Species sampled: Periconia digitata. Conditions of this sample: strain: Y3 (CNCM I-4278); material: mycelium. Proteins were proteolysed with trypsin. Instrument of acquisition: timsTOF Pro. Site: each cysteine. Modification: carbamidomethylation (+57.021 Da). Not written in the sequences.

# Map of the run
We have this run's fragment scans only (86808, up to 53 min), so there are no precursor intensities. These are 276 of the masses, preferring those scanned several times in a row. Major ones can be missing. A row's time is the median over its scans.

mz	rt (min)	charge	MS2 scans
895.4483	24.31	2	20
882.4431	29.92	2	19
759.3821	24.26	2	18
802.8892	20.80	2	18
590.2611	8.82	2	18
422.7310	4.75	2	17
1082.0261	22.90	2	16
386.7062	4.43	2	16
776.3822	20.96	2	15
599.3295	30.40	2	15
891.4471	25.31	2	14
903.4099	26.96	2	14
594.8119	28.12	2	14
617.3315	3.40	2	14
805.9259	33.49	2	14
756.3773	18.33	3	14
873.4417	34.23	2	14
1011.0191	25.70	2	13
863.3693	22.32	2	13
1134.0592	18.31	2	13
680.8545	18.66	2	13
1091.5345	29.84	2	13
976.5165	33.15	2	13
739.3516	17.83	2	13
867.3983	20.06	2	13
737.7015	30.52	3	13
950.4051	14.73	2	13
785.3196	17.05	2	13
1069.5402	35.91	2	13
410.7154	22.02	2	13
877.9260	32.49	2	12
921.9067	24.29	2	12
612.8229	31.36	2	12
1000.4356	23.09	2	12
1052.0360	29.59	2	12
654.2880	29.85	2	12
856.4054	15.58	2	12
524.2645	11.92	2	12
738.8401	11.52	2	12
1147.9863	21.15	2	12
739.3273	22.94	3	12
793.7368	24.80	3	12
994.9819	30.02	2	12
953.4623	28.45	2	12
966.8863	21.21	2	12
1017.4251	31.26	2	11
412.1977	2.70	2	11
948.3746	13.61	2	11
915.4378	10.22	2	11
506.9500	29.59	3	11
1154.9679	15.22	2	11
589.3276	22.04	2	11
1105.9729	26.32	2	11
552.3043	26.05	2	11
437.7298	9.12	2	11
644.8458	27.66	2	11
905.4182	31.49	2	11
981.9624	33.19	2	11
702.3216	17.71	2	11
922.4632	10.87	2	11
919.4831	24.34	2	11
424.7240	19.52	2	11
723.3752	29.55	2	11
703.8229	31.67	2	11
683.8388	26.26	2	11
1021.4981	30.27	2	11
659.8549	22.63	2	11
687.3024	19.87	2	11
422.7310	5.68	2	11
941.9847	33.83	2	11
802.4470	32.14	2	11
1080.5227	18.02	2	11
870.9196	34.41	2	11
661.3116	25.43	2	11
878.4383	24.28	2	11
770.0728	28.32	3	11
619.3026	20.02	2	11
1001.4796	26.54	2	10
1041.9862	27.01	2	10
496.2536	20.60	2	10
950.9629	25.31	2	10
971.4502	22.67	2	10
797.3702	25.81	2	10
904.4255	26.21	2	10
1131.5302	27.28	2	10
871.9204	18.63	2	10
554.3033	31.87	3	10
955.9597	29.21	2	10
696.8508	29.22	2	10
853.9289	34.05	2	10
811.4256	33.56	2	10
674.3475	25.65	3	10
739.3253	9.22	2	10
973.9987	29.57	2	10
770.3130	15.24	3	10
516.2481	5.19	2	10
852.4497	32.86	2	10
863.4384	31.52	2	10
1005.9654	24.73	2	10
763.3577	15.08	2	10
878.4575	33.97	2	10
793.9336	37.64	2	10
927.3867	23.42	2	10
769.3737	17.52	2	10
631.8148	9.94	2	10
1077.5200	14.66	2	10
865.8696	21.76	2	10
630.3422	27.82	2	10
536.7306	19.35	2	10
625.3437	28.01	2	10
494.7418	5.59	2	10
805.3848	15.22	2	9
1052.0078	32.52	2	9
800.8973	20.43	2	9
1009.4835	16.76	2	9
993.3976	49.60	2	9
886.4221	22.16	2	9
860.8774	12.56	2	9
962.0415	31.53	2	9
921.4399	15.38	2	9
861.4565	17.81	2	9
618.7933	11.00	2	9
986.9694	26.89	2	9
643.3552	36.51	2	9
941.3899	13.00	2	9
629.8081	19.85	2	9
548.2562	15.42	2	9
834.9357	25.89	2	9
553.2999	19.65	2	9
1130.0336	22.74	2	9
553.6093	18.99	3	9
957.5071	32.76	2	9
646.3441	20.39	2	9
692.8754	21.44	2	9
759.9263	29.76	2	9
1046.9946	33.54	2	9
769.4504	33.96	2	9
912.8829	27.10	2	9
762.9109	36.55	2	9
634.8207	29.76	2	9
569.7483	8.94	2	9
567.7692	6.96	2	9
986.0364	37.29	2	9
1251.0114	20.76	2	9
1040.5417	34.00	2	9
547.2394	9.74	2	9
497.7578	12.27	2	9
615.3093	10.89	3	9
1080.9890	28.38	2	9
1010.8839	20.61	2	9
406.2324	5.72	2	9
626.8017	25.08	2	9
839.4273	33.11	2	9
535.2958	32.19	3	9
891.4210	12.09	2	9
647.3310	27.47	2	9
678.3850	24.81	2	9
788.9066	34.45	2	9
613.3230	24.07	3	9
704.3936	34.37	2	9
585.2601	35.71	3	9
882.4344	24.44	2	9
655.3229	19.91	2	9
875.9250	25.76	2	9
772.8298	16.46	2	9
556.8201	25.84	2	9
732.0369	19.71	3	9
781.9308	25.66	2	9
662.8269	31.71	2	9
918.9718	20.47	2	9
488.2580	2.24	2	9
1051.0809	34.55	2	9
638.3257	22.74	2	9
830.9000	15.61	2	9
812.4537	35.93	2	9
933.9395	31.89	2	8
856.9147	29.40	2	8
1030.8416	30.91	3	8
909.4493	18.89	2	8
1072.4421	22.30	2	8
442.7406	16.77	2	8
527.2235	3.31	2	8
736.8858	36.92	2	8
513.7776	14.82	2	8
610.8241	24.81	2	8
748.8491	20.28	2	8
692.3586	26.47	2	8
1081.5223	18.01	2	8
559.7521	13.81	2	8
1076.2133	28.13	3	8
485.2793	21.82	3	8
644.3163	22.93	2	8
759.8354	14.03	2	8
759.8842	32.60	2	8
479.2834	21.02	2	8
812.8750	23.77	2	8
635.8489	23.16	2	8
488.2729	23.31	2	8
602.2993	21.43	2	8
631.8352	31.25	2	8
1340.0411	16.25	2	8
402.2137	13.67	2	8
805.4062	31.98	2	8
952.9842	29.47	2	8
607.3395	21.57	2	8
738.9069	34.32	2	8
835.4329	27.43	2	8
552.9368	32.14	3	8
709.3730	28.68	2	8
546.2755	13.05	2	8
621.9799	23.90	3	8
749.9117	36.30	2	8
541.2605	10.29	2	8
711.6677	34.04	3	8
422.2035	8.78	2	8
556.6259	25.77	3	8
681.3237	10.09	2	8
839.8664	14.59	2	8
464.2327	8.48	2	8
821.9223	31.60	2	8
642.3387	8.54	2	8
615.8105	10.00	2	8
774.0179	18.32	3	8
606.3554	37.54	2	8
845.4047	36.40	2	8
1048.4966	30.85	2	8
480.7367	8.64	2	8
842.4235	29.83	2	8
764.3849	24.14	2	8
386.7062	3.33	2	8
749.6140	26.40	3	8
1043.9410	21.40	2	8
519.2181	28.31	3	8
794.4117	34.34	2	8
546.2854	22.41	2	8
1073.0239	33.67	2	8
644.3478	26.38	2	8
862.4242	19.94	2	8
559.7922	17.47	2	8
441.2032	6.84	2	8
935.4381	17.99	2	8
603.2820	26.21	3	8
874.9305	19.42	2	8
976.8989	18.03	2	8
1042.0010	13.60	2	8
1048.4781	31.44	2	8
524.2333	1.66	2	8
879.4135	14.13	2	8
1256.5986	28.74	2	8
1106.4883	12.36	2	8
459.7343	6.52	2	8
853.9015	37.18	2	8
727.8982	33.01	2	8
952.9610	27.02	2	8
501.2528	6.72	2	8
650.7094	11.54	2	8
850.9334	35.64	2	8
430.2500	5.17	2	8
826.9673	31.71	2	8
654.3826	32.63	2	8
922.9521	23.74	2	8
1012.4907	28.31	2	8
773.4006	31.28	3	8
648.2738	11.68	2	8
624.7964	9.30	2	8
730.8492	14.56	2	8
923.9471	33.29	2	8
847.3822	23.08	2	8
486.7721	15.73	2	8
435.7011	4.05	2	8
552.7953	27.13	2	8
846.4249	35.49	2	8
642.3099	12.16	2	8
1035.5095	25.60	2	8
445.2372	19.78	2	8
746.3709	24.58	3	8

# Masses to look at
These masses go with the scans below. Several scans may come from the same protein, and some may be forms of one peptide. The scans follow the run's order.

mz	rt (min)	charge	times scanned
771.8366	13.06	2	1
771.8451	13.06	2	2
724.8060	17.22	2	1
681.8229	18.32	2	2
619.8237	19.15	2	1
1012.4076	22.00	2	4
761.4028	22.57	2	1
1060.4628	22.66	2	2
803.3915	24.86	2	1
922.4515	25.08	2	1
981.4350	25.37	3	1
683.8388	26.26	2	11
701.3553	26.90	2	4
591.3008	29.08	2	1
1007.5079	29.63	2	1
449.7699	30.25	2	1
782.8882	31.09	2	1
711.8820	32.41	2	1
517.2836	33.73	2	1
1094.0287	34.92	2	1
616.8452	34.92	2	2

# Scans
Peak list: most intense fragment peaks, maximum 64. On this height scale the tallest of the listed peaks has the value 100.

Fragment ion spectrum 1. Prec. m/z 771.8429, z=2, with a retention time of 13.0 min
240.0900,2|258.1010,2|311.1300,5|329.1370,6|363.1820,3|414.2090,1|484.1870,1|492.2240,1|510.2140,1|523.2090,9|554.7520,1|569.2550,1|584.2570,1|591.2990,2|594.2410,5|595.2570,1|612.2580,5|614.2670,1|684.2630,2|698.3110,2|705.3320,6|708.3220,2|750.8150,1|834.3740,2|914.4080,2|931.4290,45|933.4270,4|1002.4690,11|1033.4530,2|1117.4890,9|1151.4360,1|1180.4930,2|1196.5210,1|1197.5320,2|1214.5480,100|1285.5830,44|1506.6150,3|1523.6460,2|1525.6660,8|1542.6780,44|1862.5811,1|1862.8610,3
Leading candidate: EQAPDAPENVEDTK
Estimated confidence: almost certain
Close rivals: -
Matched peaks:
mz,ion
1214.5480,y11
931.4290,y8
1542.6780,parent
1285.5830,y12
1002.4690,y9
523.2090,b5-H2O
1117.4890,y10
329.1370,b3
705.3320,y6
311.1300,b3-H2O
612.2580,b6
594.2410,b6-H2O
363.1820,y3
1197.5320,y11-NH3
1033.4530,b10-H2O
591.2990,y5
698.3110,y13-H2O^2
914.4080,y8-NH3
834.3740,y7
1180.4930,b11
258.1010,b2
569.2550,int. PENVE
492.2240,y4
510.2140,int. PDAPE
1196.5210,y11-H2O

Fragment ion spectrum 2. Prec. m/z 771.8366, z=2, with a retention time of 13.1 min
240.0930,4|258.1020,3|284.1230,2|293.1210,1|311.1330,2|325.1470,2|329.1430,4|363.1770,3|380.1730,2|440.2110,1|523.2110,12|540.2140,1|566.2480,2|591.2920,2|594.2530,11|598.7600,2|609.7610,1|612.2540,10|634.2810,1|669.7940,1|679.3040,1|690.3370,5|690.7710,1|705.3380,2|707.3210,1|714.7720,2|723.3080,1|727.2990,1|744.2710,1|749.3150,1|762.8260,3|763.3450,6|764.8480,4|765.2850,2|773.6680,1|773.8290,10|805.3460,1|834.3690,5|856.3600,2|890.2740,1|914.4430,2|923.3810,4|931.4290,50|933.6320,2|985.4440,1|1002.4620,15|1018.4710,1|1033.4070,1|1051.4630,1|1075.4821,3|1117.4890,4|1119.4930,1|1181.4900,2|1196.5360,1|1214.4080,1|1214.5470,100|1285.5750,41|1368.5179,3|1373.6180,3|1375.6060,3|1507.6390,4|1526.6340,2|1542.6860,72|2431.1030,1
The same precursor as scan 1 and at about the same time. Shared peaks include scan 1's y5, y6, y7, y8, y9, y10, y11 and y12.
Leading candidate: EQAPDAPENVEDTK
Estimated confidence: almost certain
Close rivals: -
Matched peaks:
mz,ion
1214.5470,y11
931.4290,y8
1285.5750,y12
1002.4620,y9
523.2110,b5-H2O
594.2530,b6-H2O
612.2540,b6
834.3690,y7
240.0930,b2-H2O
329.1430,b3
1117.4890,y10
363.1770,y3
258.1020,b2
762.8260,parent-H2O^2
311.1330,b3-H2O
284.1230,int. APD
598.7600,y11-H2O^2
705.3380,y6
591.2920,y5
1196.5360,y11-H2O
1051.4630,b10
634.2810,y12-H2O^2
440.2110,int. PENV
707.3210,y13^2
985.4440,y9-NH3

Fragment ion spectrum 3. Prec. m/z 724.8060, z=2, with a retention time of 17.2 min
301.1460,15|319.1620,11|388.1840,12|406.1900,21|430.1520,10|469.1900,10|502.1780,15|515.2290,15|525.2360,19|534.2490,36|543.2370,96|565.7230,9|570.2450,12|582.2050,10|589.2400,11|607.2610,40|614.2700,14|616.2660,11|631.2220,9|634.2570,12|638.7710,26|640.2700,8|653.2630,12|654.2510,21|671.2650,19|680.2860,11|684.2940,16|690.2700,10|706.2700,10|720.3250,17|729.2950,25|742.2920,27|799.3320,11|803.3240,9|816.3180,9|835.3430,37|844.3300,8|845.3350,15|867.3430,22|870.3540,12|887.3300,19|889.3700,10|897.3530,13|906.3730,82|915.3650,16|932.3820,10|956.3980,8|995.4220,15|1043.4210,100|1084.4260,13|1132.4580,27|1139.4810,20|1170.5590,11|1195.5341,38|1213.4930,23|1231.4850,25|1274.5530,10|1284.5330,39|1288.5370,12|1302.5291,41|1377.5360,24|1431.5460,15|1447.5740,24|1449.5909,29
Leading candidate: GAAEDVADDAQSTAQ
Estimated confidence: almost certain
Close rivals: -
Matched peaks:
mz,ion
1043.4210,b11
543.2370,b6
906.3730,y9
1302.5291,b14
1284.5330,b14-H2O
835.3430,y8
534.2490,y5
729.2950,b8
1231.4850,b13
1213.4930,b13-H2O
406.1900,y4
525.2360,b6-H2O
720.3250,y7
915.3650,b10
301.1460,y3-H2O
614.2700,b7
897.3530,b10-H2O
388.1840,y4-H2O
319.1620,y3
889.3700,y9-NH3
430.1520,int. DDAQ
844.3300,b9

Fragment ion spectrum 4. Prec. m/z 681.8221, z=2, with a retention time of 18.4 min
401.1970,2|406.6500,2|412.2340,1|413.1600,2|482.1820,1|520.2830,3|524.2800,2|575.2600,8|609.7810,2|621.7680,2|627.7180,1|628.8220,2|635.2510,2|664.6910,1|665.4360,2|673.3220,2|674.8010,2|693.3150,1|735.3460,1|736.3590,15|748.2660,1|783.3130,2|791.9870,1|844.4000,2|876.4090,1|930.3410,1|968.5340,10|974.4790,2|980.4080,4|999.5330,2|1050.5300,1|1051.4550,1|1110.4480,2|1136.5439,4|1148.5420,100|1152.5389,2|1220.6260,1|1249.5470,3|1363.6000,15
Leading candidate: LTPAEDPDVYSR
Estimated confidence: highly likely
Close rivals: -
Matched peaks:
mz,ion
1148.5420,y10
736.3590,y6
980.4080,y8
1249.5470,y11
524.2800,y4
673.3220,parent-NH3^2
1051.4550,y9

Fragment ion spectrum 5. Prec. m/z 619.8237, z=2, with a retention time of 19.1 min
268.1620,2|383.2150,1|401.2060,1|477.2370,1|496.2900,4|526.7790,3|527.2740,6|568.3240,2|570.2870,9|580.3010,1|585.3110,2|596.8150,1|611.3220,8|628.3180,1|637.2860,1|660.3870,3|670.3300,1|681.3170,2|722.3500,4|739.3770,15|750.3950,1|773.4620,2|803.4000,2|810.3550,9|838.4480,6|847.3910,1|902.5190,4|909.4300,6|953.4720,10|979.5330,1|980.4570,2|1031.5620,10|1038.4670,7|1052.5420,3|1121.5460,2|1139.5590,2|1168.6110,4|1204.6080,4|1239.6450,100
Leading candidate: VSVDVQDIAHR
Estimated confidence: almost certain
Close rivals: -
Matched peaks:
mz,ion
739.3770,y6
953.4720,y8
570.2870,y10^2
611.3220,y5
838.4480,y7
722.3500,y6-NH3
496.2900,y4
1052.5420,y9
526.7790,y9^2
1121.5460,y10-H2O
268.1620,b3-H2O
1139.5590,y10
383.2150,y3
401.2060,b4
477.2370,y8^2
628.3180,b6

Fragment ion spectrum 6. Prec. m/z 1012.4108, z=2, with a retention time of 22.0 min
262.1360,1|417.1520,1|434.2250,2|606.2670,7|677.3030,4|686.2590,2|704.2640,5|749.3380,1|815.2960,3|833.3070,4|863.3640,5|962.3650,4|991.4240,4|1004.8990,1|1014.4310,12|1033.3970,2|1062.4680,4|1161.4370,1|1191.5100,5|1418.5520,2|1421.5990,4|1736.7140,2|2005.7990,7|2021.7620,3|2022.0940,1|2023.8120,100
Leading candidate: DTAEDATEEAQDAAGDATDK
Estimated confidence: almost certain
Close rivals: -
Matched peaks:
mz,ion
2023.8120,parent
606.2670,y6
1191.5100,y12
863.3640,y9
704.2640,b7
677.3030,y7
962.3650,b9
991.4240,y10
833.3070,b8
1421.5990,y14
1062.4680,y11
815.2960,b8-H2O
434.2250,y4
1418.5520,b14
1736.7140,y17
1033.3970,b10
686.2590,b7-H2O
417.1520,b4
262.1360,y2
1161.4370,b11

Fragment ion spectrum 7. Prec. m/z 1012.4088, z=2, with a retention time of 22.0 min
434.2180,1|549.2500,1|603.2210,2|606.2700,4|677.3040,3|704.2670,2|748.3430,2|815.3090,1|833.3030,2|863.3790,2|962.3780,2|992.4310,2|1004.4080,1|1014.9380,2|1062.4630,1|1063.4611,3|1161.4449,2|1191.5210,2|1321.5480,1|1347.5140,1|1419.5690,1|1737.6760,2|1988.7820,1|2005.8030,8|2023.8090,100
The same precursor as scan 6 and at about the same time. The peaks in common include that scan's b8, b11, y4, y6, y7, y9, y11 and y12.
Leading candidate: DTAEDATEEAQDAAGDATDK
Estimated confidence: almost certain
Close rivals: -
Matched peaks:
mz,ion
2023.8090,parent
606.2700,y6
677.3040,y7
704.2670,b7
863.3790,y9
833.3030,b8
748.3430,y8
1161.4449,b11
603.2210,b6
1191.5210,y12
1347.5140,b13
815.3090,b8-H2O
1062.4630,y11
549.2500,y5
434.2180,y4

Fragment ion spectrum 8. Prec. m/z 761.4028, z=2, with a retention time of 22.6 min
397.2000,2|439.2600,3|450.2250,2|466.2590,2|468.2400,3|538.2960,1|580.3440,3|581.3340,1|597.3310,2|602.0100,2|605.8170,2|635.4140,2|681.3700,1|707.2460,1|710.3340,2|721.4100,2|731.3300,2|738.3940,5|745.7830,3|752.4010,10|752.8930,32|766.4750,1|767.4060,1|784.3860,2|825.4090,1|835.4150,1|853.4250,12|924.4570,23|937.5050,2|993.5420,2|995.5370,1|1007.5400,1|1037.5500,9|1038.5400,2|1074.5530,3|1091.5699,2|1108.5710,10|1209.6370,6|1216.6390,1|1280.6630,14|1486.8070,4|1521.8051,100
Leading candidate: QLATAIADGIHAANR
Estimated confidence: almost certain
Close rivals: -
Matched peaks:
mz,ion
1521.8051,parent
752.8930,parent-NH3^2
924.4570,y9
1280.6630,y13
853.4250,y8
752.4010,parent-H2O^2
1108.5710,y11
1037.5500,y10
1209.6370,y12
738.3940,y7
1074.5530,b11-NH3
580.3440,b6-H2O
468.2400,b5-NH3
397.2000,b4-NH3
937.5050,b10-NH3
1091.5699,b11
835.4150,y8-H2O
681.3700,y6
1216.6390,b13-NH3
581.3340,b6-NH3
767.4060,b8-NH3

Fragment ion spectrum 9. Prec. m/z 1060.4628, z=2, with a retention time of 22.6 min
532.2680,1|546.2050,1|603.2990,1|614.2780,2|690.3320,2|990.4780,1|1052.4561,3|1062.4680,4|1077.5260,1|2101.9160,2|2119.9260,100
Against scan 3, this peptide measures about 671.31 Da heavier. Shared peaks include scan 3's b7. Moved by the same mass: that scan's y3 to 990.4780 (y10 here), y4 to 1077.5260 (y11 here).
Leading candidate: GAAEDVADDAQSTAQSAGDNVK
Estimated confidence: highly likely
Close rivals: -
Matched peaks:
mz,ion
2119.9260,parent
614.2780,b7
690.3320,y7
603.2990,y6
990.4780,y10
532.2680,y5
1077.5260,y11

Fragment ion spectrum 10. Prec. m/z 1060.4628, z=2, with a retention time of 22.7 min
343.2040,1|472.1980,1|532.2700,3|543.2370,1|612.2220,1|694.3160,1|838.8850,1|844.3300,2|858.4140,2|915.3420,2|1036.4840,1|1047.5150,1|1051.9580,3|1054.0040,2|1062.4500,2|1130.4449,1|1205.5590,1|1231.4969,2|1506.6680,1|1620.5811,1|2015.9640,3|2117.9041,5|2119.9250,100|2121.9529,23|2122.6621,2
Relative to scan 3, this peptide measures about 671.31 Da heavier. Shared peaks include that scan's b6, b9 and b13. Moved by the same mass: scan 3's y5 to 1205.5590 (y12 here), y8 to 1506.6680 (y15 here).
Leading candidate: GAAEDVADDAQSTAQSAGDNVK
Estimated confidence: highly likely
Close rivals: -
Matched peaks:
mz,ion
2119.9250,parent
532.2700,y5
1051.9580,parent-NH3^2
844.3300,b9
1231.4969,b13
838.8850,y17^2
543.2370,b6
1506.6680,y15
1205.5590,y12
1130.4449,b12

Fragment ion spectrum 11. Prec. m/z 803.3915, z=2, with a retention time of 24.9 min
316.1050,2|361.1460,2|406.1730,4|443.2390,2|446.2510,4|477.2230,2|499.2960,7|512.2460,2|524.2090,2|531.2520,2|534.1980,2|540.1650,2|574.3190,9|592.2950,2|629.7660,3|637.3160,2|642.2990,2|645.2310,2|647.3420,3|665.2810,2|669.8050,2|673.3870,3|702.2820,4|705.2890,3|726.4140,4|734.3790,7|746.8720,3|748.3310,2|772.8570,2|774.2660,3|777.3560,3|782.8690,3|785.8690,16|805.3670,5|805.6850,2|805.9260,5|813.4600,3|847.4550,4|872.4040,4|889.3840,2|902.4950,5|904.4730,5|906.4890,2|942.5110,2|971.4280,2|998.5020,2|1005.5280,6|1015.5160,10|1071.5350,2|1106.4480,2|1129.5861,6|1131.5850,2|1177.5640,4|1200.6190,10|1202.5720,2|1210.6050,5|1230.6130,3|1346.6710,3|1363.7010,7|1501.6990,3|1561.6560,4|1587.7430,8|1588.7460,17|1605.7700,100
Leading candidate: NQYANNDLVQDAIK
Estimated confidence: highly likely
Close rivals: -
Matched peaks:
mz,ion
1200.6190,y11
574.3190,y5
1363.7010,y12
1129.5861,y10
406.1730,b3
705.2890,b6
673.3870,y6
1346.6710,y12-NH3
592.2950,y11-NH3^2
998.5020,y9-NH3
Looks chimeric with: ECLMEESNIQPVR (2+), giving y4 499.2960, y7 813.4600, y9 1071.5350, b9 1106.4480

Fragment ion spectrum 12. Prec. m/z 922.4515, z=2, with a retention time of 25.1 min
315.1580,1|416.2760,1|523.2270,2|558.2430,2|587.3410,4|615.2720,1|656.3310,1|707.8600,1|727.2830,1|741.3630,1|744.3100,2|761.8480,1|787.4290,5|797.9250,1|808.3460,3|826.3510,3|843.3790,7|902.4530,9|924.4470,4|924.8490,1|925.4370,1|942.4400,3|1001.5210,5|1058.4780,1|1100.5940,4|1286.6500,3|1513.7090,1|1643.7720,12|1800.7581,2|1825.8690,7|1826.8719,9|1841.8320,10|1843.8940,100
Leading candidate: TVNDQGEVVDAEGNVLGK
Estimated confidence: almost certain
Close rivals: -
Matched peaks:
mz,ion
1843.8940,parent
1643.7720,y16
902.4530,y9
843.3790,b8
1001.5210,y10
787.4290,y8
1100.5940,y11
924.4470,b9-H2O
587.3410,y6
942.4400,b9
1286.6500,y13
826.3510,b8-NH3
744.3100,b7
558.2430,b5
727.2830,b7-NH3
615.2720,b6
925.4370,b9-NH3
416.2760,y4
707.8600,y14^2

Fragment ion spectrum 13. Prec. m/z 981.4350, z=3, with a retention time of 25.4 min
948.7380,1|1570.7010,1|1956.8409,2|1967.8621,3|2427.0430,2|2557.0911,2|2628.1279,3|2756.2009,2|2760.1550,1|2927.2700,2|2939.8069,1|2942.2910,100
Leading candidate: VSQAEDDLEQQEPKPIDDAEDAADDAK
Estimated confidence: about even
Close rivals: -
Matched peaks:
mz,ion
2942.2910,parent
2628.1279,y24
2557.0911,y23
2756.2009,y25
1570.7010,y15

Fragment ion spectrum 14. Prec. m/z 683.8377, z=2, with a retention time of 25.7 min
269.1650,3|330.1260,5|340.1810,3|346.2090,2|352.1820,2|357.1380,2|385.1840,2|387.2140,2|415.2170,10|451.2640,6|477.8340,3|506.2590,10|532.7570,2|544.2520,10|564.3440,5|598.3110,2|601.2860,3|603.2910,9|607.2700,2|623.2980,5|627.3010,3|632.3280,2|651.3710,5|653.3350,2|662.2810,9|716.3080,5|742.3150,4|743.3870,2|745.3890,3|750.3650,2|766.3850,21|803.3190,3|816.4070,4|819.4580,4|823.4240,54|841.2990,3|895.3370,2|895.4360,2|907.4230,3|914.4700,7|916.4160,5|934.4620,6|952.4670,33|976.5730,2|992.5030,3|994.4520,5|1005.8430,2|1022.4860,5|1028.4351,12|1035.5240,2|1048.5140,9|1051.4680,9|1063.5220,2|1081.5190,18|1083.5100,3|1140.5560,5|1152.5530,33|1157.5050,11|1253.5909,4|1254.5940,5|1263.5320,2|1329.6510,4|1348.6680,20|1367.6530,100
Leading candidate: LTAEEGDSLLYR
Estimated confidence: almost certain
Close rivals: -
Matched peaks:
mz,ion
823.4240,y7
952.4670,y8
1152.5530,y10
1081.5190,y9
544.2520,b5
415.2170,b4
451.2640,y3
934.4620,y8-H2O
564.3440,y4
716.3080,b7
916.4160,b9
651.3710,y5
1254.5940,y11 isotope
330.1260,int. AEE
1253.5909,y11
627.3010,y11^2
601.2860,b6
1063.5220,y9-H2O
532.7570,y9-NH3^2

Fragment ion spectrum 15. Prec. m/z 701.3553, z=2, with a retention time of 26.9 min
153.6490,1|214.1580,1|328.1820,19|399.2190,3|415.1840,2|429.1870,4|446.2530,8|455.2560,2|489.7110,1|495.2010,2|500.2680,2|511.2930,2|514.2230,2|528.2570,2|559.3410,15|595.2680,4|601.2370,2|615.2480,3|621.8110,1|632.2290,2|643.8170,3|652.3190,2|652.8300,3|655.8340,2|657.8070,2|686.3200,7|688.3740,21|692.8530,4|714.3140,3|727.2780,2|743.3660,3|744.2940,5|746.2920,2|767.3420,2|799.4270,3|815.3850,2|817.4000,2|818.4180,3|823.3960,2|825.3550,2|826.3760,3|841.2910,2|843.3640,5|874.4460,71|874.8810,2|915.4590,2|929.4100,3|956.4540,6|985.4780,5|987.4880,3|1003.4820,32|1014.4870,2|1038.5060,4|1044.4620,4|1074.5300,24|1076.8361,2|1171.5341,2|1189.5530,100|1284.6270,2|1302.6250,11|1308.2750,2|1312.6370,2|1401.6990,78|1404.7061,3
Leading candidate: VLDAEGEEIGELK
Estimated confidence: almost certain
Close rivals: -
Matched peaks:
mz,ion
1189.5530,y11
1401.6990,parent
874.4460,y8
1003.4820,y9
1074.5300,y10
688.3740,y6
328.1820,b3
559.3410,y5
1302.6250,y12
446.2530,y4
956.4540,b9
985.4780,y9-H2O
843.3640,b8
595.2680,y11^2
692.8530,parent-NH3^2
714.3140,b7
399.2190,b4
799.4270,y7-H2O
1171.5341,y11-H2O
1284.6270,y12-H2O
528.2570,b5
500.2680,a5
825.3550,b8-H2O

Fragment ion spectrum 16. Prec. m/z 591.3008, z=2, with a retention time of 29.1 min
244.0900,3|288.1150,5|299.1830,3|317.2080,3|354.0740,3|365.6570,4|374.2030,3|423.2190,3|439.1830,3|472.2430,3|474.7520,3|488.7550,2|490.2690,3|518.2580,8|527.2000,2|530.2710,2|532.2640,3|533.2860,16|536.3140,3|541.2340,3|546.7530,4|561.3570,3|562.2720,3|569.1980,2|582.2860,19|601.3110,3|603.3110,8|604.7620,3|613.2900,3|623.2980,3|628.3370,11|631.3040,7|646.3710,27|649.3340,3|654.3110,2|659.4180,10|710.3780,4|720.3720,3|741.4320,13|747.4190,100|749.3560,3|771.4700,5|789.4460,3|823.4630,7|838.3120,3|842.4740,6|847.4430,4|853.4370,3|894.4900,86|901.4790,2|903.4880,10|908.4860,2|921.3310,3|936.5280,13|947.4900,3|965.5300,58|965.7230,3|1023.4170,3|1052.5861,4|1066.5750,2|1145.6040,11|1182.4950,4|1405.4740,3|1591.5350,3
Leading candidate: DTAFTLSEVAK
Estimated confidence: almost certain
Close rivals: -
Matched peaks:
mz,ion
747.4190,y7
894.4900,y8
965.5300,y9
646.3710,y6
582.2860,parent-H2O^2
533.2860,y5
631.3040,b6-H2O
288.1150,b3
474.7520,y9-NH3^2
1066.5750,y10

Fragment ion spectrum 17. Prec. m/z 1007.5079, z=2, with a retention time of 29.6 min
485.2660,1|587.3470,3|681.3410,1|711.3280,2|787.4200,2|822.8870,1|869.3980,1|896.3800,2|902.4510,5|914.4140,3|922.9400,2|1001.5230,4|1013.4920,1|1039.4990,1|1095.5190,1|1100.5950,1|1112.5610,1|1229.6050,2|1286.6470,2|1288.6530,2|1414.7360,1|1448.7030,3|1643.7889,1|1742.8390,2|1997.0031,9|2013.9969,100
Against scan 12, the neutral mass is about 170.11 Da heavier. Recurring here: scan 12's y6, y8, y9, y10, y11, y13 and y16. Moved by the same mass: that scan's b7 to 914.4140 (b9 here), b8 to 1013.4920 (b10 here), b9 to 1112.5610 (b11 here).
Leading candidate: GLTVNDQGEVVDAEGNVLGK
Estimated confidence: almost certain
Close rivals: -
Matched peaks:
mz,ion
2013.9969,parent
902.4510,y9
1001.5230,y10
587.3470,y6
914.4140,b9
1286.6470,y13
1229.6050,y12
1742.8390,y17
711.3280,b7-NH3
787.4200,y8
1095.5190,b11-NH3
1414.7360,y14
1013.4920,b10
1643.7889,y16
485.2660,b5
1100.5950,y11
1112.5610,b11

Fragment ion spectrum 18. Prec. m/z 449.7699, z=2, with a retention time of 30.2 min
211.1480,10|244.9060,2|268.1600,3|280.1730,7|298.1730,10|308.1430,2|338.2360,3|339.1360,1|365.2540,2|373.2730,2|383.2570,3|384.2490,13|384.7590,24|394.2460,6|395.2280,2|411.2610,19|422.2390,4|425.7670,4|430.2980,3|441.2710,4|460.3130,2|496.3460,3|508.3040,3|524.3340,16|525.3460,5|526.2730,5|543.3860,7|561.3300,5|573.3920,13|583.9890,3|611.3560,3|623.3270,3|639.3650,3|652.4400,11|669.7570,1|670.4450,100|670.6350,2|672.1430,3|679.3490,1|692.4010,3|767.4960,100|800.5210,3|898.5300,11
Leading candidate: MPPLSILK
Estimated confidence: almost certain
Close rivals: -
Matched peaks:
mz,ion
670.4450,y6
767.4960,y7
573.3920,y5
384.2490,y7^2
652.4400,y6-H2O
298.1730,int. PLS
526.2730,b5
611.3560,a6
639.3650,b6
308.1430,b3-H2O
460.3130,y4
395.2280,int. PPLS
373.2730,y3

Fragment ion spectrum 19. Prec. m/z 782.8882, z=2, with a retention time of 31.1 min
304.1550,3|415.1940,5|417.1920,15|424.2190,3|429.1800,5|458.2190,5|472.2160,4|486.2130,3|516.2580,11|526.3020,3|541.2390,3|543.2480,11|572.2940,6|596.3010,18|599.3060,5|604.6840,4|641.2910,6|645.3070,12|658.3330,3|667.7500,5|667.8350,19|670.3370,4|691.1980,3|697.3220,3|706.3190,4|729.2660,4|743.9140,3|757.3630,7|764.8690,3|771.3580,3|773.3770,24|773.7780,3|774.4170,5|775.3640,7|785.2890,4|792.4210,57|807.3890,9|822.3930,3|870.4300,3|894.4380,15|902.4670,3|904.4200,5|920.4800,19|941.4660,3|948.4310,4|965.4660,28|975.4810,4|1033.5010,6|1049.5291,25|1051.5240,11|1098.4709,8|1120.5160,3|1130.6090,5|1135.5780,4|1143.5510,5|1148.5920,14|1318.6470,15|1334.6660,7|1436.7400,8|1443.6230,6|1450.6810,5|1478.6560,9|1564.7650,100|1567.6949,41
Leading candidate: LADEGIASFQLDER isolated at M+1
Estimated confidence: more likely than not
Close rivals: -
Matched peaks:
mz,ion
965.4660,y8
773.3770,parent-H2O^2
894.4380,y7
807.3890,y6
757.3630,b8
599.3060,b6
1450.6810,y13
948.4310,y8-NH3
1135.5780,y10
670.3370,b7
486.2130,b5

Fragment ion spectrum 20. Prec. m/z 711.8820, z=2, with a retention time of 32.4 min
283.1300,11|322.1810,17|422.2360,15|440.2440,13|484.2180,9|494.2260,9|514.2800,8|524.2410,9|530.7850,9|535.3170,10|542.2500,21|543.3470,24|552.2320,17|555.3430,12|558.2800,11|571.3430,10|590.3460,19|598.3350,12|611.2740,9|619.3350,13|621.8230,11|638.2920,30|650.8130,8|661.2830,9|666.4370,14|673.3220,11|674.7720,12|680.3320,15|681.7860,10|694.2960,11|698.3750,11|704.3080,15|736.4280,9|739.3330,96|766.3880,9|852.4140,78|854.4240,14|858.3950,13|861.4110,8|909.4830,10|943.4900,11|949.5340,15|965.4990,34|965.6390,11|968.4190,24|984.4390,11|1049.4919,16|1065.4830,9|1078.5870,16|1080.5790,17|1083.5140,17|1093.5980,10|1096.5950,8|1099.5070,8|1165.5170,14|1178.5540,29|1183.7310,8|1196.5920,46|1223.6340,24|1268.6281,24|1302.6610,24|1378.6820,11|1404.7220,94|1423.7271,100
Leading candidate: TVGSLLLTNSDFR
Estimated confidence: almost certain
Close rivals: -
Matched peaks:
mz,ion
739.3330,y6
852.4140,y7
965.4990,y8
638.2920,y5
543.3470,a6
322.1810,y2
1078.5870,y9
440.2440,b5-H2O
571.3430,b6
524.2410,y4
530.7850,y9-H2O^2

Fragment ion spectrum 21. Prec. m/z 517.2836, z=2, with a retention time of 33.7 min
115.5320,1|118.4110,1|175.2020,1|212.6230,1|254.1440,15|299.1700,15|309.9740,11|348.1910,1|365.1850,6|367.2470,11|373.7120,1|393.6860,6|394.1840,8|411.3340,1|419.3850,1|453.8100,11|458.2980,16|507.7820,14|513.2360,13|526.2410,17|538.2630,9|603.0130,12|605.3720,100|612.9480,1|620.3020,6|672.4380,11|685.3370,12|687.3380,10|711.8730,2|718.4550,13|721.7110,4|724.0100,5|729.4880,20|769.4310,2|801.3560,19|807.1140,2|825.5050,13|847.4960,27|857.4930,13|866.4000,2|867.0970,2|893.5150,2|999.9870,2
Leading candidate: ADEIGFLLR
Estimated confidence: about even
Close rivals: -
Matched peaks:
mz,ion
605.3720,y5
847.4960,y7
718.4550,y6

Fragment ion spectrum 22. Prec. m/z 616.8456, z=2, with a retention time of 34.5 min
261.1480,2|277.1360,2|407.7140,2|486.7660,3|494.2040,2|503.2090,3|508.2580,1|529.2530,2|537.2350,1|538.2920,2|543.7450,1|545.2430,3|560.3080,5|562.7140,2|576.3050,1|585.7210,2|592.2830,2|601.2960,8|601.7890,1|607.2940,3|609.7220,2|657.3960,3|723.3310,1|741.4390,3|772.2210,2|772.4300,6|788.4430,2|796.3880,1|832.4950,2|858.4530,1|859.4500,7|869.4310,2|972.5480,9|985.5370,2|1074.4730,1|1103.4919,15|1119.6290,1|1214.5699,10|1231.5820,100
Leading candidate: IFLSDLNVVGR
Estimated confidence: highly likely
Close rivals: -
Matched peaks:
mz,ion
972.5480,y9
859.4500,y8
772.4300,y7
560.3080,y10^2
657.3960,y6
576.3050,b5
1119.6290,y10

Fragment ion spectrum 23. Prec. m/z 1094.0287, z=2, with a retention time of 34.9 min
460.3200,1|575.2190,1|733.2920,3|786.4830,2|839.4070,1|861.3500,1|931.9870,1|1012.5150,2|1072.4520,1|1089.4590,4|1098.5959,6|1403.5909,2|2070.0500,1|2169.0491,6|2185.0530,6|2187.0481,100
Leading candidate: STAEDATGQDLPDTPDLSILK
Estimated confidence: about even
Close rivals: -
Matched peaks:
mz,ion
2187.0481,parent
1098.5959,y10
1089.4590,b11
733.2920,b8
861.3500,b9

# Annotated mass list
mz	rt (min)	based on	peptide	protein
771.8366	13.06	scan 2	EQAPDAPENVEDTK	DUF6987 domain-containing protein (A0A9W4U4K5)
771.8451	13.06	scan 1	EQAPDAPENVEDTK	DUF6987 domain-containing protein (A0A9W4U4K5)
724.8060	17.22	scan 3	GAAEDVADDAQSTAQ	DUF6987 domain-containing protein (A0A9W4U4K5)
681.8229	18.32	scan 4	LTPAEDPDVYSR	HAM1-like N-terminal domain-containing protein (A0A9W4XW03)
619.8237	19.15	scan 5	VSVDVQDIAHR	HAM1-like N-terminal domain-containing protein (A0A9W4XW03)
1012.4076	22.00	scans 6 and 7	DTAEDATEEAQDAAGDATDK	DUF6987 domain-containing protein (A0A9W4U4K5)
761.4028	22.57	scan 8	QLATAIADGIHAANR	HAM1-like N-terminal domain-containing protein (A0A9W4XW03)
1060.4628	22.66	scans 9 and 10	GAAEDVADDAQSTAQSAGDNVK	DUF6987 domain-containing protein (A0A9W4U4K5)
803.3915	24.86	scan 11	NQYANNDLVQDAIK	HAM1-like N-terminal domain-containing protein (A0A9W4XW03)
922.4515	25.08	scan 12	TVNDQGEVVDAEGNVLGK	DUF6987 domain-containing protein (A0A9W4U4K5)
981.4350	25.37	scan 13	VSQAEDDLEQQEPKPIDDAEDAADDAK (uncertain)	DUF6987 domain-containing protein (A0A9W4U4K5), if the peptide is right
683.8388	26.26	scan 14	LTAEEGDSLLYR	HAM1-like N-terminal domain-containing protein (A0A9W4XW03)
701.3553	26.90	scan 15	VLDAEGEEIGELK	DUF6987 domain-containing protein (A0A9W4U4K5)
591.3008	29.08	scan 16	DTAFTLSEVAK	HAM1-like N-terminal domain-containing protein (A0A9W4XW03)
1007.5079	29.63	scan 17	GLTVNDQGEVVDAEGNVLGK	DUF6987 domain-containing protein (A0A9W4U4K5)
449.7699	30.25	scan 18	MPPLSILK	DUF6987 domain-containing protein (A0A9W4U4K5)
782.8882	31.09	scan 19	LADEGIASFQLDER isolated at M+1 (uncertain)	HAM1-like N-terminal domain-containing protein (A0A9W4XW03), if the peptide is right
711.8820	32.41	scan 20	TVGSLLLTNSDFR	HAM1-like N-terminal domain-containing protein (A0A9W4XW03)
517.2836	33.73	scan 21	ADEIGFLLR (only a guess)	HAM1-like N-terminal domain-containing protein (A0A9W4XW03), if the peptide is right
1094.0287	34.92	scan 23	STAEDATGQDLPDTPDLSILK (uncertain)	DUF6987 domain-containing protein (A0A9W4U4K5), if the peptide is right
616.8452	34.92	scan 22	IFLSDLNVVGR	HAM1-like N-terminal domain-containing protein (A0A9W4XW03)

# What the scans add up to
- Scans 1, 2, 3, 6, 7, 9, 10, 12, 15, 17 and 18: 8 peptides of DUF6987 domain-containing protein (PDIGIT_LOCUS2175, A0A9W4U4K5). These scans cover residues 110-123, 256-297, 411-418, 572-591 and 626-638 of its 1668 residues. Scans 13 and 23 may belong here too.
- Scans 4, 5, 8, 11, 14, 16, 20 and 22: 8 peptides of HAM1-like N-terminal domain-containing protein (PDIGIT_LOCUS8351, A0A9W4XW03). These scans cover residues 119-129, 148-171, 176-186, 248-259, 438-451, 628-642 and 673-684 of its 739 residues. Scans 19 and 21 may belong here too.